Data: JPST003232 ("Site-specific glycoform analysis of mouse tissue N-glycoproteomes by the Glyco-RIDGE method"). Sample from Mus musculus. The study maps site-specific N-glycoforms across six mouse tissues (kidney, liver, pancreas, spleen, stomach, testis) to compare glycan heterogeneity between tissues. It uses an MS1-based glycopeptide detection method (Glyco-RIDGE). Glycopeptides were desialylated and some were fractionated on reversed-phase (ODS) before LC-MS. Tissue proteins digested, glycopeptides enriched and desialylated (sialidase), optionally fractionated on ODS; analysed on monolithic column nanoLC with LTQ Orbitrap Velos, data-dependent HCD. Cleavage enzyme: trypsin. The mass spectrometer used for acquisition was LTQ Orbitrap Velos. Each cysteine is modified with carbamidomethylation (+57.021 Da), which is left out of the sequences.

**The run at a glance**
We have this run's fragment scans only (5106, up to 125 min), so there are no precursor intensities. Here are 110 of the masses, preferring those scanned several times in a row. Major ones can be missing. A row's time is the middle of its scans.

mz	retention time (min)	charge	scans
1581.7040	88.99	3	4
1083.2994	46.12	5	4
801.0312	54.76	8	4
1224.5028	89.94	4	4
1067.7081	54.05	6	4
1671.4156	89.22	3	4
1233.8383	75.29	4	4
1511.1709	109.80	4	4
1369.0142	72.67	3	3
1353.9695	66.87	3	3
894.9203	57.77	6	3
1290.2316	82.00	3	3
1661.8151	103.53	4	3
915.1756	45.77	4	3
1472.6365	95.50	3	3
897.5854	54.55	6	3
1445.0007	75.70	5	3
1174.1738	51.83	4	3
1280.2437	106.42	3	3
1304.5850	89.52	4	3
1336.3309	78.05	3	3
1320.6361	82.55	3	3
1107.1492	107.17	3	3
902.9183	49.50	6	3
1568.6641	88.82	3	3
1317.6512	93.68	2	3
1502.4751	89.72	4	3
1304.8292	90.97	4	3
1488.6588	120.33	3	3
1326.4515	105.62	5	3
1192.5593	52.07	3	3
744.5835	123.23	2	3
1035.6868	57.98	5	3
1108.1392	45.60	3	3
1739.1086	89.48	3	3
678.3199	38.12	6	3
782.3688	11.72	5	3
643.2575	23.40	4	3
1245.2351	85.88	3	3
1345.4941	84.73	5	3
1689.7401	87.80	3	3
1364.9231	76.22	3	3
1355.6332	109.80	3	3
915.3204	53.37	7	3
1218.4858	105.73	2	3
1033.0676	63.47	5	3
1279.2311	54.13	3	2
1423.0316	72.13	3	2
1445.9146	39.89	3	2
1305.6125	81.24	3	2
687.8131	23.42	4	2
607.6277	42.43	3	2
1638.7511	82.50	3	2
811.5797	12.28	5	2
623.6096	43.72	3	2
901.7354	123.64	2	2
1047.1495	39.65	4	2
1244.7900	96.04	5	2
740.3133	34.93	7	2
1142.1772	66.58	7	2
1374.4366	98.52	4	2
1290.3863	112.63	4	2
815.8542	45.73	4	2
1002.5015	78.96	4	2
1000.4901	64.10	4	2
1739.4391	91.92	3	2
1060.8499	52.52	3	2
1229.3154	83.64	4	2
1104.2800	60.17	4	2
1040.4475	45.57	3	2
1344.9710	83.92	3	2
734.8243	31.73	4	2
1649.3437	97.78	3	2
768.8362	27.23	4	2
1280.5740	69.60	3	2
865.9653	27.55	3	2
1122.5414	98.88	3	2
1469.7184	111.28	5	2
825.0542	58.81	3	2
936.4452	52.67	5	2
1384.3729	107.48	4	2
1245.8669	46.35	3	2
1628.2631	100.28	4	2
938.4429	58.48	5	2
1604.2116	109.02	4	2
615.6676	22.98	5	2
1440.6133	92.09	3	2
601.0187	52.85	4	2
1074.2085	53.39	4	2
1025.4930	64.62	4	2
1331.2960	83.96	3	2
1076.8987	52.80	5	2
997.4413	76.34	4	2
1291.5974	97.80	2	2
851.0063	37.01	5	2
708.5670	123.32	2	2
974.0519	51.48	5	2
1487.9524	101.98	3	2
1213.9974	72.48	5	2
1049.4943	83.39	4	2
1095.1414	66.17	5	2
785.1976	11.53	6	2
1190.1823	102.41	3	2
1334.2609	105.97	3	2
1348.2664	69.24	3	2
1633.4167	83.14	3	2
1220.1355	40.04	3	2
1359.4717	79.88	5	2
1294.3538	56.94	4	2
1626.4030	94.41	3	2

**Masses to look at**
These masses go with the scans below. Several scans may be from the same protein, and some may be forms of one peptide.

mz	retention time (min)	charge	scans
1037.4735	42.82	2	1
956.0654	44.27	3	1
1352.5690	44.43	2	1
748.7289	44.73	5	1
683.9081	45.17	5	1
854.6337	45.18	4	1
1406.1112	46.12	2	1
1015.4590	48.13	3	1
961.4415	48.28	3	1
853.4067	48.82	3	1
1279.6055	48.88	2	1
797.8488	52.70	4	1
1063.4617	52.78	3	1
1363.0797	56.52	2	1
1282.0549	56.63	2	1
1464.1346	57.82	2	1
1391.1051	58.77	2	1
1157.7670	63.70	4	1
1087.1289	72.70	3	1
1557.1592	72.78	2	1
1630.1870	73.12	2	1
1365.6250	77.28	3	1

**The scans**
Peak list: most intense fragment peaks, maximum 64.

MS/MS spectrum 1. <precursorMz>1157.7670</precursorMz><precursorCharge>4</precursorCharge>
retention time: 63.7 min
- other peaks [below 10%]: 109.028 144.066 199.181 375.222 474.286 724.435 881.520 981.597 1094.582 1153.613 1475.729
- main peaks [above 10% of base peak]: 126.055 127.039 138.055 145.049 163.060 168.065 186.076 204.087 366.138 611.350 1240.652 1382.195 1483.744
Labelled peaks:
375.22,y3+
474.29,y4+
611.35,y5+
724.44,y6+
1153.61,y11+
1240.65,y12+
199.18,a2+
138.06,ox HexNAc fragment
144.07,ox HexNAc fragment
168.07,ox HexNAc-2H2O
186.08,ox HexNAc-H2O
204.09,ox HexNAc
366.14,ox HexHexNAc
1382.20,Y0++
1483.74,Y1++
Peptide: LLN[+1864.6342]ATHQIGCQSSISGDTGVIHVVEK [fairly confident]
From: Nicastrin (Ncstn, P57716)

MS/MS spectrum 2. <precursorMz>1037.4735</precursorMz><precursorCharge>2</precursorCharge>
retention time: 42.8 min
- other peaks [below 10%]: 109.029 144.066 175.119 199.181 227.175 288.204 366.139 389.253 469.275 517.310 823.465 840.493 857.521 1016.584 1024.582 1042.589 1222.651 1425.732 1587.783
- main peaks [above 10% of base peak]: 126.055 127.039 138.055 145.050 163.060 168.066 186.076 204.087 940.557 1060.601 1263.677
Labelled peaks:
175.12,y1+
288.20,y2+
389.25,y3+
517.31,y4+
227.18,b2+
469.28,b4+
199.18,a2+
138.06,ox HexNAc fragment
144.07,ox HexNAc fragment
168.07,ox HexNAc-2H2O
186.08,ox HexNAc-H2O
204.09,ox HexNAc
366.14,ox HexHexNAc
857.52,Y0+
1060.60,Y1+
1263.68,Y2+
1425.73,Y3+
1587.78,Y4+
Peptide: LLN[+1216.4229]QTLR [fairly confident]
From: Prenylcysteine oxidase 1 (Pcyox1, Q9CQF9)

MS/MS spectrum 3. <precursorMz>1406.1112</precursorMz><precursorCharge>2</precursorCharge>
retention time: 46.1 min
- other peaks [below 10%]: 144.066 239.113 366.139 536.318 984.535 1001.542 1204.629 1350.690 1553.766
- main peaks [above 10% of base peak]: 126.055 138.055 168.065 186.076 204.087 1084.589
Labelled peaks:
536.32,y4+
239.11,b2+
138.06,ox HexNAc fragment
144.07,ox HexNAc fragment
168.07,ox HexNAc-2H2O
186.08,ox HexNAc-H2O
204.09,ox HexNAc
366.14,ox HexHexNAc
1001.54,Y0+
1204.63,Y1+
1350.69,Y1+Fuc+
1553.77,Y2+Fuc+
Peptide: THN[+1809.6661]ITIFR [fairly confident]
From: Mucin-6 (Muc6, Q80T03)

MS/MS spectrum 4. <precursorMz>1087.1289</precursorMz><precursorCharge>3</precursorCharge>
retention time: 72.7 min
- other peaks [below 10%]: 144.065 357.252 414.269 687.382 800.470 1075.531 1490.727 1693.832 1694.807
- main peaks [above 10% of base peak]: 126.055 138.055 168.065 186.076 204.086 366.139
Labelled peaks:
357.25,y3+
414.27,y4+
687.38,y6+
800.47,y7+
1075.53,y9+
138.06,ox HexNAc fragment
144.07,ox HexNAc fragment
168.07,ox HexNAc-2H2O
186.08,ox HexNAc-H2O
204.09,ox HexNAc
366.14,ox HexHexNAc
1490.73,Y0+
1693.83,Y1+
Peptide: NSTLCDLCIGPLK with an N-glycan of about 1769 Da, composition not settled [fairly confident]
From: Serotransferrin (Tf, Q921I1)

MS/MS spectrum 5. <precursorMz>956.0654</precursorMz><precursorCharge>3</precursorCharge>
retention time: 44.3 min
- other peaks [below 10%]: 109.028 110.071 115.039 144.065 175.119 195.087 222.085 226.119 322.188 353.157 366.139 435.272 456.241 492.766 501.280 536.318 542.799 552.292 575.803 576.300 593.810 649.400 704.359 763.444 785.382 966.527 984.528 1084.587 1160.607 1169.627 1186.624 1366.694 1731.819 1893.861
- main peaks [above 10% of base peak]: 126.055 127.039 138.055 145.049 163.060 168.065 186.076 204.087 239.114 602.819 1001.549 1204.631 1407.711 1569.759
Labelled peaks:
175.12,y1+
322.19,y2+
435.27,y3+
536.32,y4+
649.40,y5+
763.44,y6+
239.11,b2+
353.16,b3+
138.06,ox HexNAc fragment
144.07,ox HexNAc fragment
168.07,ox HexNAc-2H2O
186.08,ox HexNAc-H2O
204.09,ox HexNAc
366.14,ox HexHexNAc
501.28,Y0++
602.82,Y1++
704.36,Y2++
785.38,Y3++
1001.55,Y0+
1204.63,Y1+
1407.71,Y2+
1569.76,Y3+
1731.82,Y4+
1893.86,Y5+
110.07,H immonium
Peptide: THN[+1864.6342]ITIFR [fairly confident]
From: Mucin-6 (Muc6, Q80T03)

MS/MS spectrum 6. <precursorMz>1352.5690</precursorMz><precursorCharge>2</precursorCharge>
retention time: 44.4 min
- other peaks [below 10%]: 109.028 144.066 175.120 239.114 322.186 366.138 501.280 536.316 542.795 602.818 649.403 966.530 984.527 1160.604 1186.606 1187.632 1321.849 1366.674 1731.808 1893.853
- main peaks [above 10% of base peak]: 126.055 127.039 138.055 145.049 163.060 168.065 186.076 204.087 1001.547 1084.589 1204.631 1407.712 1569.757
Labelled peaks:
175.12,y1+
322.19,y2+
536.32,y4+
649.40,y5+
239.11,b2+
138.06,ox HexNAc fragment
144.07,ox HexNAc fragment
168.07,ox HexNAc-2H2O
186.08,ox HexNAc-H2O
204.09,ox HexNAc
366.14,ox HexHexNAc
501.28,Y0++
602.82,Y1++
1001.55,Y0+
1204.63,Y1+
1407.71,Y2+
1569.76,Y3+
1731.81,Y4+
1893.85,Y5+
Peptide: THN[+1702.5813]ITIFR [fairly confident]
From: Mucin-6 (Muc6, Q80T03)

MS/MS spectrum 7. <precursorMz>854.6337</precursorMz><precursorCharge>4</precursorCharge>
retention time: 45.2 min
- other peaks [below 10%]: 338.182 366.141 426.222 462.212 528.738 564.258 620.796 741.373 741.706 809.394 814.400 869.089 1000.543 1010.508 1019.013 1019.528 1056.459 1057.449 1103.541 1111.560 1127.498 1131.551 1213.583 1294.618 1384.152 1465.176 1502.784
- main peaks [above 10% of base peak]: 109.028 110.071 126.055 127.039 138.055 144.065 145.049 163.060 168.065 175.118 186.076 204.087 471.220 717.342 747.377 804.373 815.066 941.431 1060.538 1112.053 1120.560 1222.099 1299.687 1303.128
Labelled peaks:
175.12,y1+
426.22,y3+
717.34,y6+
804.37,y7+
941.43,y8+
471.22,y8++
1056.46,y9+
528.74,y9++
1127.50,y10+
564.26,y10++
620.80,y11++
462.21,y8-H2O++
138.06,ox HexNAc fragment
144.07,ox HexNAc fragment
168.07,ox HexNAc-2H2O
186.08,ox HexNAc-H2O
204.09,ox HexNAc
366.14,ox HexHexNAc
747.38,Y1+++
815.07,Y2+++
869.09,Y3+++
1019.01,Y0++
1120.56,Y1++
1222.10,Y2++
1303.13,Y3++
1384.15,Y4++
1465.18,Y5++
110.07,H immonium
Peptide: ARN[+1378.4757]ISGVVLADHSGSFHNR [fairly confident]
From: Nicastrin (Ncstn, P57716)

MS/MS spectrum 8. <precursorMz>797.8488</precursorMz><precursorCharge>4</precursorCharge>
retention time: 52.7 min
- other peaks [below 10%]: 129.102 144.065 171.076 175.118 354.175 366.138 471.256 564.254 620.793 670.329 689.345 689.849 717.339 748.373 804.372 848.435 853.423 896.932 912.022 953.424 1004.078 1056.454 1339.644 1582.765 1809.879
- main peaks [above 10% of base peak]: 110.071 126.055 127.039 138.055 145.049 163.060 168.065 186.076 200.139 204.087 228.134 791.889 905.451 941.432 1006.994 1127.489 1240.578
Labelled peaks:
175.12,y1+
717.34,y6+
804.37,y7+
941.43,y8+
1056.45,y9+
1127.49,y10+
564.25,y10++
1240.58,y11+
620.79,y11++
1339.64,y12+
670.33,y12++
748.37,y14++
1582.77,y15+
791.89,y15++
848.44,y16++
228.13,b2+
471.26,b5+
354.18,b4-H2O+
200.14,a2+
138.06,ox HexNAc fragment
144.07,ox HexNAc fragment
168.07,ox HexNAc-2H2O
186.08,ox HexNAc-H2O
204.09,ox HexNAc
366.14,ox HexHexNAc
905.45,Y0++
1006.99,Y1++
1809.88,Y0+
110.07,H immonium
Peptide: N[+1378.4757]ISGVVLADHSGSFHNR [fairly confident]
From: Nicastrin (Ncstn, P57716)

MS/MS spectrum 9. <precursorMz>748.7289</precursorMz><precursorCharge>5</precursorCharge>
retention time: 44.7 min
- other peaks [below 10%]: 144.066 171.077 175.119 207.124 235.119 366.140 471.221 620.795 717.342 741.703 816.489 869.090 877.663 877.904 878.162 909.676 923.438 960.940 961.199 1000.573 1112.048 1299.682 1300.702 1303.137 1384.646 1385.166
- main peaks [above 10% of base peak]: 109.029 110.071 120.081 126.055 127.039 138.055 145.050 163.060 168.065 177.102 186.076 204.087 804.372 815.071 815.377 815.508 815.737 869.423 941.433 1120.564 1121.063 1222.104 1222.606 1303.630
Labelled peaks:
175.12,y1+
717.34,y6+
804.37,y7+
941.43,y8+
471.22,y8++
620.80,y11++
138.06,ox HexNAc fragment
144.07,ox HexNAc fragment
168.07,ox HexNAc-2H2O
186.08,ox HexNAc-H2O
204.09,ox HexNAc
366.14,ox HexHexNAc
815.07,Y2+++
869.09,Y3+++
1120.56,Y1++
1222.10,Y2++
1303.14,Y3++
110.07,H immonium
120.08,F immonium
869.42,Y3+++ 13C
1121.06,Y1++ 13C
1222.61,Y2++ 13C
1303.63,Y3++ 13C
Peptide: ARN[+1702.5813]ISGVVLADHSGSFHNR [fairly confident]
From: Nicastrin (Ncstn, P57716)

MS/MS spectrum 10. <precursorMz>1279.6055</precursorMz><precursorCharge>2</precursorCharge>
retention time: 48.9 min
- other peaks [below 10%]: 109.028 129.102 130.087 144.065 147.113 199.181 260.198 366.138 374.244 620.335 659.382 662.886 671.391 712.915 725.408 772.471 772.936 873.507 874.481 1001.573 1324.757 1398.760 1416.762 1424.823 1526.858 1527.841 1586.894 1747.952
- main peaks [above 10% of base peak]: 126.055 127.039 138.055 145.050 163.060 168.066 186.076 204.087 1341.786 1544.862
Labelled peaks:
147.11,y1+
260.20,y2+
374.24,y3+
659.38,y5+
772.47,y6+
873.51,y7+
1001.57,y8+
129.10,y1-H2O+
130.09,y1-NH3+
199.18,a2+
138.06,ox HexNAc fragment
144.07,ox HexNAc fragment
168.07,ox HexNAc-2H2O
186.08,ox HexNAc-H2O
204.09,ox HexNAc
366.14,ox HexHexNAc
671.39,Y0++
772.94,Y1++
874.48,Y2++
1341.79,Y0+
1544.86,Y1+
1747.95,Y2+
Peptide: LLN[+1216.4229]QTLRENLK [fairly confident]
From: Prenylcysteine oxidase 1 (Pcyox1, Q9CQF9)

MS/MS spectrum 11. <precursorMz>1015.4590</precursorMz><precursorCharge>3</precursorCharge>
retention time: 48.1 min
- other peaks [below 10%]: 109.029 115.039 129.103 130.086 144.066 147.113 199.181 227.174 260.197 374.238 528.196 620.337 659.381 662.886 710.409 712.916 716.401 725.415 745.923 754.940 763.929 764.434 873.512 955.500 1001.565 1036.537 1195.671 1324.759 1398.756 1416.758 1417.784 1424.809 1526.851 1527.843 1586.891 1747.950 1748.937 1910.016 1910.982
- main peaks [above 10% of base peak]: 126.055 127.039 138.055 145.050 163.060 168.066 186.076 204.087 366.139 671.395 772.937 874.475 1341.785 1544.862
Labelled peaks:
147.11,y1+
260.20,y2+
374.24,y3+
659.38,y5+
873.51,y7+
1001.57,y8+
227.17,b2+
1195.67,b10+
129.10,y1-H2O+
130.09,y1-NH3+
199.18,a2+
138.06,ox HexNAc fragment
144.07,ox HexNAc fragment
168.07,ox HexNAc-2H2O
186.08,ox HexNAc-H2O
204.09,ox HexNAc
366.14,ox HexHexNAc
528.20,ox Hex2HexNAc
671.40,Y0++
772.94,Y1++
874.48,Y2++
955.50,Y3++
1036.54,Y4++
1341.79,Y0+
1544.86,Y1+
1747.95,Y2+
1910.02,Y3+
Peptide: LLN[+1702.5813]QTLRENLK [fairly confident]
From: Prenylcysteine oxidase 1 (Pcyox1, Q9CQF9)

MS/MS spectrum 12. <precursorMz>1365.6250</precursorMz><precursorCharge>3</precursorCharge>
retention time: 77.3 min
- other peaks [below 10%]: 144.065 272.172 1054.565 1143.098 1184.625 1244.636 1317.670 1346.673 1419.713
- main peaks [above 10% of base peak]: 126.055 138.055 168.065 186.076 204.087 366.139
Labelled peaks: none
Peptide: unidentified

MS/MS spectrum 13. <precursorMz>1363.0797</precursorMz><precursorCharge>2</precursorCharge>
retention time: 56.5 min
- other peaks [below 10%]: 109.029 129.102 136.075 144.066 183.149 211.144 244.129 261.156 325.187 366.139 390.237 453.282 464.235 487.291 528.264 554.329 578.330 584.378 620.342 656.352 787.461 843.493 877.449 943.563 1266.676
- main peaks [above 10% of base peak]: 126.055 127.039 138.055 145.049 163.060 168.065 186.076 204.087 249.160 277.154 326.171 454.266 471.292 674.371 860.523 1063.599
Labelled peaks:
261.16,y2+
471.29,y4+
584.38,y5+
277.15,b2+
390.24,b3+
487.29,b4+
129.10,y1-H2O+
244.13,y2-NH3+
453.28,y4-H2O+
454.27,y4-NH3+
249.16,a2+
138.06,ox HexNAc fragment
144.07,ox HexNAc fragment
168.07,ox HexNAc-2H2O
186.08,ox HexNAc-H2O
204.09,ox HexNAc
366.14,ox HexHexNAc
860.52,Y0+
1063.60,Y1+
1266.68,Y2+
183.15,internal-IP-CO
211.14,internal-IP
325.19,internal-PLN
136.08,Y immonium
Peptide: IYIPLN[+1864.6342]K [fairly confident]
From: Nicastrin (Ncstn, P57716)

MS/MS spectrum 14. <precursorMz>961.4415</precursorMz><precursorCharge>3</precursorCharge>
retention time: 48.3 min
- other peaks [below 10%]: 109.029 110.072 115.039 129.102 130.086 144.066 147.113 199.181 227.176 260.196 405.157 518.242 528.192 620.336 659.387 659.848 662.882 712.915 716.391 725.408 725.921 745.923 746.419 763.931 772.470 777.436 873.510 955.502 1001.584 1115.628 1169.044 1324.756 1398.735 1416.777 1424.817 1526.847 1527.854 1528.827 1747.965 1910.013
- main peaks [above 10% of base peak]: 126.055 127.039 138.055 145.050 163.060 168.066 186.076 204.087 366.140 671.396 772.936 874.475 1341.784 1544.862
Labelled peaks:
147.11,y1+
260.20,y2+
659.39,y5+
772.47,y6+
873.51,y7+
1001.58,y8+
1115.63,y9+
227.18,b2+
129.10,y1-H2O+
130.09,y1-NH3+
199.18,a2+
138.06,ox HexNAc fragment
144.07,ox HexNAc fragment
168.07,ox HexNAc-2H2O
186.08,ox HexNAc-H2O
204.09,ox HexNAc
366.14,ox HexHexNAc
528.19,ox Hex2HexNAc
671.40,Y0++
772.94,Y1++
874.48,Y2++
955.50,Y3++
1341.78,Y0+
1544.86,Y1+
1747.97,Y2+
1910.01,Y3+
Peptide: LLN[+1540.5285]QTLRENLK [fairly confident]
From: Prenylcysteine oxidase 1 (Pcyox1, Q9CQF9)

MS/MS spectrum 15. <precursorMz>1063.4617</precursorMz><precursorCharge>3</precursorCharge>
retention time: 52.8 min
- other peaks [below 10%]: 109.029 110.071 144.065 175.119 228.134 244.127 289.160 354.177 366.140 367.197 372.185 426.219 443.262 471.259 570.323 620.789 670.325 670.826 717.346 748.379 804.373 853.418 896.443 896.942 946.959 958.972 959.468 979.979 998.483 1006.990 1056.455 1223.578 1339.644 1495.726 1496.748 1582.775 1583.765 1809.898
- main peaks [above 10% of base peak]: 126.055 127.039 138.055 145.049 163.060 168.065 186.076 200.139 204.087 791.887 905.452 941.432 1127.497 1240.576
Labelled peaks:
175.12,y1+
289.16,y2+
426.22,y3+
717.35,y6+
804.37,y7+
941.43,y8+
1056.46,y9+
1127.50,y10+
1240.58,y11+
620.79,y11++
1339.64,y12+
670.33,y12++
1495.73,y14+
748.38,y14++
1582.78,y15+
791.89,y15++
228.13,b2+
372.19,b4+
471.26,b5+
570.32,b6+
354.18,b4-H2O+
200.14,a2+
443.26,a5+
138.06,ox HexNAc fragment
144.07,ox HexNAc fragment
168.07,ox HexNAc-2H2O
186.08,ox HexNAc-H2O
204.09,ox HexNAc
366.14,ox HexHexNAc
905.45,Y0++
1006.99,Y1++
1809.90,Y0+
244.13,internal-SGV
110.07,H immonium
670.83,y12++ 13C
1583.77,y15+ 13C
Peptide: N[+1378.4757]ISGVVLADHSGSFHNR [fairly confident]
From: Nicastrin (Ncstn, P57716)

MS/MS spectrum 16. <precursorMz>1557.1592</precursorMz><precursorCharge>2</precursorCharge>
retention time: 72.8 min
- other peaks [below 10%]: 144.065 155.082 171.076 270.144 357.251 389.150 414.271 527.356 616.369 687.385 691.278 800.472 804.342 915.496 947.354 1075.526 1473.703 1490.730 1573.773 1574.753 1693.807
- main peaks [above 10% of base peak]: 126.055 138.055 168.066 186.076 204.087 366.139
Labelled peaks:
357.25,y3+
414.27,y4+
527.36,y5+
687.39,y6+
800.47,y7+
915.50,y8+
1075.53,y9+
691.28,b6+
947.35,b8-NH3+
138.06,ox HexNAc fragment
144.07,ox HexNAc fragment
168.07,ox HexNAc-2H2O
186.08,ox HexNAc-H2O
204.09,ox HexNAc
366.14,ox HexHexNAc
1490.73,Y0+
1693.81,Y1+
155.08,internal-GP
389.15,internal-LCD
Peptide: N[+1622.5816]STLCDLCIGPLK [fairly confident]
From: Serotransferrin (Tf, Q921I1)

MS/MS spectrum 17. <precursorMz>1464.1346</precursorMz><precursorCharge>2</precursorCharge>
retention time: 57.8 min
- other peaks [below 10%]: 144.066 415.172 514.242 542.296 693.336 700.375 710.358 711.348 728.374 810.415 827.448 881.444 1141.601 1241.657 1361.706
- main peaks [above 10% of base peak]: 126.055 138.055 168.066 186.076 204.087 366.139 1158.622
Labelled peaks:
542.30,b5+
728.37,b6+
827.45,b7+
710.36,b6-H2O+
711.35,b6-NH3+
810.42,b7-NH3+
881.44,b8-NH3+
700.38,a6+
138.06,ox HexNAc fragment
144.07,ox HexNAc fragment
168.07,ox HexNAc-2H2O
186.08,ox HexNAc-H2O
204.09,ox HexNAc
366.14,ox HexHexNAc
1158.62,Y0+
1361.71,Y1+
415.17,internal-NNW
514.24,internal-NNWV
Peptide: VTINNWVANK, glycosylated (about 1769 Da of glycan, composition uncertain) [fairly confident]
From: Antithrombin-III (Serpinc1, P32261)

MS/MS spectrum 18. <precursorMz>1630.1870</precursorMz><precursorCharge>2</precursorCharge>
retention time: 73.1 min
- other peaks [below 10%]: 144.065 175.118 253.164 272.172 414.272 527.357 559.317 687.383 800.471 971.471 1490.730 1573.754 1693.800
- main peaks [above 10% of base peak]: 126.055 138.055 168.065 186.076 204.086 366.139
Labelled peaks:
414.27,y4+
527.36,y5+
687.38,y6+
800.47,y7+
138.06,ox HexNAc fragment
144.07,ox HexNAc fragment
168.07,ox HexNAc-2H2O
186.08,ox HexNAc-H2O
204.09,ox HexNAc
366.14,ox HexHexNAc
1490.73,Y0+
1693.80,Y1+
Peptide: NSTLCDLCIGPLK plus an N-glycan near 1769 Da; its composition is open [fairly confident]
From: Serotransferrin (Tf, Q921I1)

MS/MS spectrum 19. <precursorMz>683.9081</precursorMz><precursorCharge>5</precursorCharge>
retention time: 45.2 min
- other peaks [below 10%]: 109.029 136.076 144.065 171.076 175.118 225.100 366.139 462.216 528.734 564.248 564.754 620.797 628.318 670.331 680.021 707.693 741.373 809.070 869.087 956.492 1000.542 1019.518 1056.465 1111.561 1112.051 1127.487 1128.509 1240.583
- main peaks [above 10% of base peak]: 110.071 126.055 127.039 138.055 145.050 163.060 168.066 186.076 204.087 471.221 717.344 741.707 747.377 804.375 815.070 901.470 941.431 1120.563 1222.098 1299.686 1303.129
Labelled peaks:
175.12,y1+
717.34,y6+
804.38,y7+
941.43,y8+
471.22,y8++
1056.47,y9+
528.73,y9++
1127.49,y10+
564.25,y10++
1240.58,y11+
620.80,y11++
670.33,y12++
462.22,y8-H2O++
138.06,ox HexNAc fragment
144.07,ox HexNAc fragment
168.07,ox HexNAc-2H2O
186.08,ox HexNAc-H2O
204.09,ox HexNAc
366.14,ox HexHexNAc
747.38,Y1+++
815.07,Y2+++
869.09,Y3+++
1120.56,Y1++
1222.10,Y2++
1303.13,Y3++
225.10,internal-HS
110.07,H immonium
564.75,y10++ 13C
Peptide: ARN[+1378.4757]ISGVVLADHSGSFHNR [fairly confident]
From: Nicastrin (Ncstn, P57716)

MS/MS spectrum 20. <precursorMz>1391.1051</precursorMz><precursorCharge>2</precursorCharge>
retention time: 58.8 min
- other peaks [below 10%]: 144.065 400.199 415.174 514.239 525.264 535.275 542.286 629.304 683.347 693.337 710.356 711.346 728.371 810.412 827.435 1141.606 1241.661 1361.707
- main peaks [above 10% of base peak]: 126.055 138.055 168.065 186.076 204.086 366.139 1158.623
Labelled peaks:
542.29,b5+
728.37,b6+
827.44,b7+
525.26,b5-NH3+
710.36,b6-H2O+
711.35,b6-NH3+
810.41,b7-NH3+
138.06,ox HexNAc fragment
144.07,ox HexNAc fragment
168.07,ox HexNAc-2H2O
186.08,ox HexNAc-H2O
204.09,ox HexNAc
366.14,ox HexHexNAc
1158.62,Y0+
1361.71,Y1+
400.20,internal-NWV
415.17,internal-NNW
514.24,internal-NNWV
Peptide: VTINNWVAN[+1622.5816]K [fairly confident]
From: Antithrombin-III (Serpinc1, P32261)

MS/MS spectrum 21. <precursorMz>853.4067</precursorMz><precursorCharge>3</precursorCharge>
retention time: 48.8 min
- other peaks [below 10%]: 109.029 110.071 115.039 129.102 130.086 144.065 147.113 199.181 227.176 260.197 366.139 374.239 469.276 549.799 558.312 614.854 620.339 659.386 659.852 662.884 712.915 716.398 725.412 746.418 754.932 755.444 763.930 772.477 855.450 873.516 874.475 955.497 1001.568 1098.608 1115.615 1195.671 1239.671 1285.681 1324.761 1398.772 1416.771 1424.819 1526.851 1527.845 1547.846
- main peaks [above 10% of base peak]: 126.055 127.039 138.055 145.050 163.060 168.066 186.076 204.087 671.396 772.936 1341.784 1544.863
Labelled peaks:
147.11,y1+
260.20,y2+
374.24,y3+
659.39,y5+
772.48,y6+
873.52,y7+
1001.57,y8+
1115.62,y9+
558.31,y9++
614.85,y10++
227.18,b2+
469.28,b4+
1195.67,b10+
129.10,y1-H2O+
130.09,y1-NH3+
755.44,y6-NH3+
549.80,y9-NH3++
199.18,a2+
138.06,ox HexNAc fragment
144.07,ox HexNAc fragment
168.07,ox HexNAc-2H2O
186.08,ox HexNAc-H2O
204.09,ox HexNAc
366.14,ox HexHexNAc
671.40,Y0++
772.94,Y1++
874.48,Y2++
955.50,Y3++
1341.78,Y0+
1544.86,Y1+
Peptide: LLN[+1216.4229]QTLRENLK [fairly confident]
From: Prenylcysteine oxidase 1 (Pcyox1, Q9CQF9)

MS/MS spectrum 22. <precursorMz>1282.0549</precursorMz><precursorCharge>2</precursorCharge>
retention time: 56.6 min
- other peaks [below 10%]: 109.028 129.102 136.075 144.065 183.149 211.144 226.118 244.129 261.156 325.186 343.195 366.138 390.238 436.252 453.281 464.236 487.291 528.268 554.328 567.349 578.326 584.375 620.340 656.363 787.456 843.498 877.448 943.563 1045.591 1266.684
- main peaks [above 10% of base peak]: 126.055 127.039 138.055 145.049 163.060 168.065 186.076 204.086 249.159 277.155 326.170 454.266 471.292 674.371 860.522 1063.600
Labelled peaks:
261.16,y2+
471.29,y4+
584.38,y5+
277.16,b2+
390.24,b3+
487.29,b4+
129.10,y1-H2O+
244.13,y2-NH3+
453.28,y4-H2O+
454.27,y4-NH3+
567.35,y5-NH3+
249.16,a2+
138.06,ox HexNAc fragment
144.07,ox HexNAc fragment
168.07,ox HexNAc-2H2O
186.08,ox HexNAc-H2O
204.09,ox HexNAc
366.14,ox HexHexNAc
860.52,Y0+
1063.60,Y1+
1266.68,Y2+
183.15,internal-IP-CO
211.14,internal-IP
325.19,internal-PLN
136.08,Y immonium
Peptide: IYIPLN[+1702.5813]K [fairly confident]
From: Nicastrin (Ncstn, P57716)

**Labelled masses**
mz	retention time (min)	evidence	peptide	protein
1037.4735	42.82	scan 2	LLN[+1216.4229]QTLR	Pcyox1
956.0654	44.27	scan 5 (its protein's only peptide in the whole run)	THN[+1864.6342]ITIFR	Muc6 (rests on one peptide)
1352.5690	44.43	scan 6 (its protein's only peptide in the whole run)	THN[+1702.5813]ITIFR	Muc6 (rests on one peptide)
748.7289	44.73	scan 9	ARN[+1702.5813]ISGVVLADHSGSFHNR	Ncstn
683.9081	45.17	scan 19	ARN[+1378.4757]ISGVVLADHSGSFHNR	Ncstn
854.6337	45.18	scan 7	ARN[+1378.4757]ISGVVLADHSGSFHNR	Ncstn
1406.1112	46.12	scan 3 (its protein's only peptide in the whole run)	THN[+1809.6661]ITIFR	Muc6 (rests on one peptide)
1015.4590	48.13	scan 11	LLN[+1702.5813]QTLRENLK	Pcyox1
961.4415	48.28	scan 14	LLN[+1540.5285]QTLRENLK	Pcyox1
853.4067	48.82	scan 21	LLN[+1216.4229]QTLRENLK	Pcyox1
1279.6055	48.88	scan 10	LLN[+1216.4229]QTLRENLK	Pcyox1
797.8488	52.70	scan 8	N[+1378.4757]ISGVVLADHSGSFHNR	Ncstn
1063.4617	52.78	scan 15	N[+1378.4757]ISGVVLADHSGSFHNR	Ncstn
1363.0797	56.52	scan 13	IYIPLN[+1864.6342]K	Ncstn
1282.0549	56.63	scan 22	IYIPLN[+1702.5813]K	Ncstn
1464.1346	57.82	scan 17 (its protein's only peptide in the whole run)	VTINNWVANK with an N-glycan of about 1769 Da, composition not settled	Serpinc1 (rests on one peptide)
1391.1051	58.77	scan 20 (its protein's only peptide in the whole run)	VTINNWVAN[+1622.5816]K	Serpinc1 (rests on one peptide)
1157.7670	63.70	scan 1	LLN[+1864.6342]ATHQIGCQSSISGDTGVIHVVEK	Ncstn
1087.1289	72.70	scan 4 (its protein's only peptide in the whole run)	NSTLCDLCIGPLK plus an N-glycan near 1769 Da; its composition is open	Tf (rests on one peptide)
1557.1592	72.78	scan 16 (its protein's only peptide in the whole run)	N[+1622.5816]STLCDLCIGPLK	Tf (rests on one peptide)
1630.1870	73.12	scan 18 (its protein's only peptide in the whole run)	NSTLCDLCIGPLK plus an N-glycan near 1769 Da; its composition is open	Tf (rests on one peptide)
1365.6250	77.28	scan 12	no label	-

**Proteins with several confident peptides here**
- Scans 1, 7, 8, 9, 13, 15, 19 and 22: 4 peptides of Nicastrin (Ncstn, P57716). These scans cover residues 39-45, 52-77 and 432-450 of its 708 residues.
- Scans 2, 10, 11, 14 and 21: 2 peptides of Prenylcysteine oxidase 1 (Pcyox1, Q9CQF9). These scans cover residues 194-204 of its 505 residues.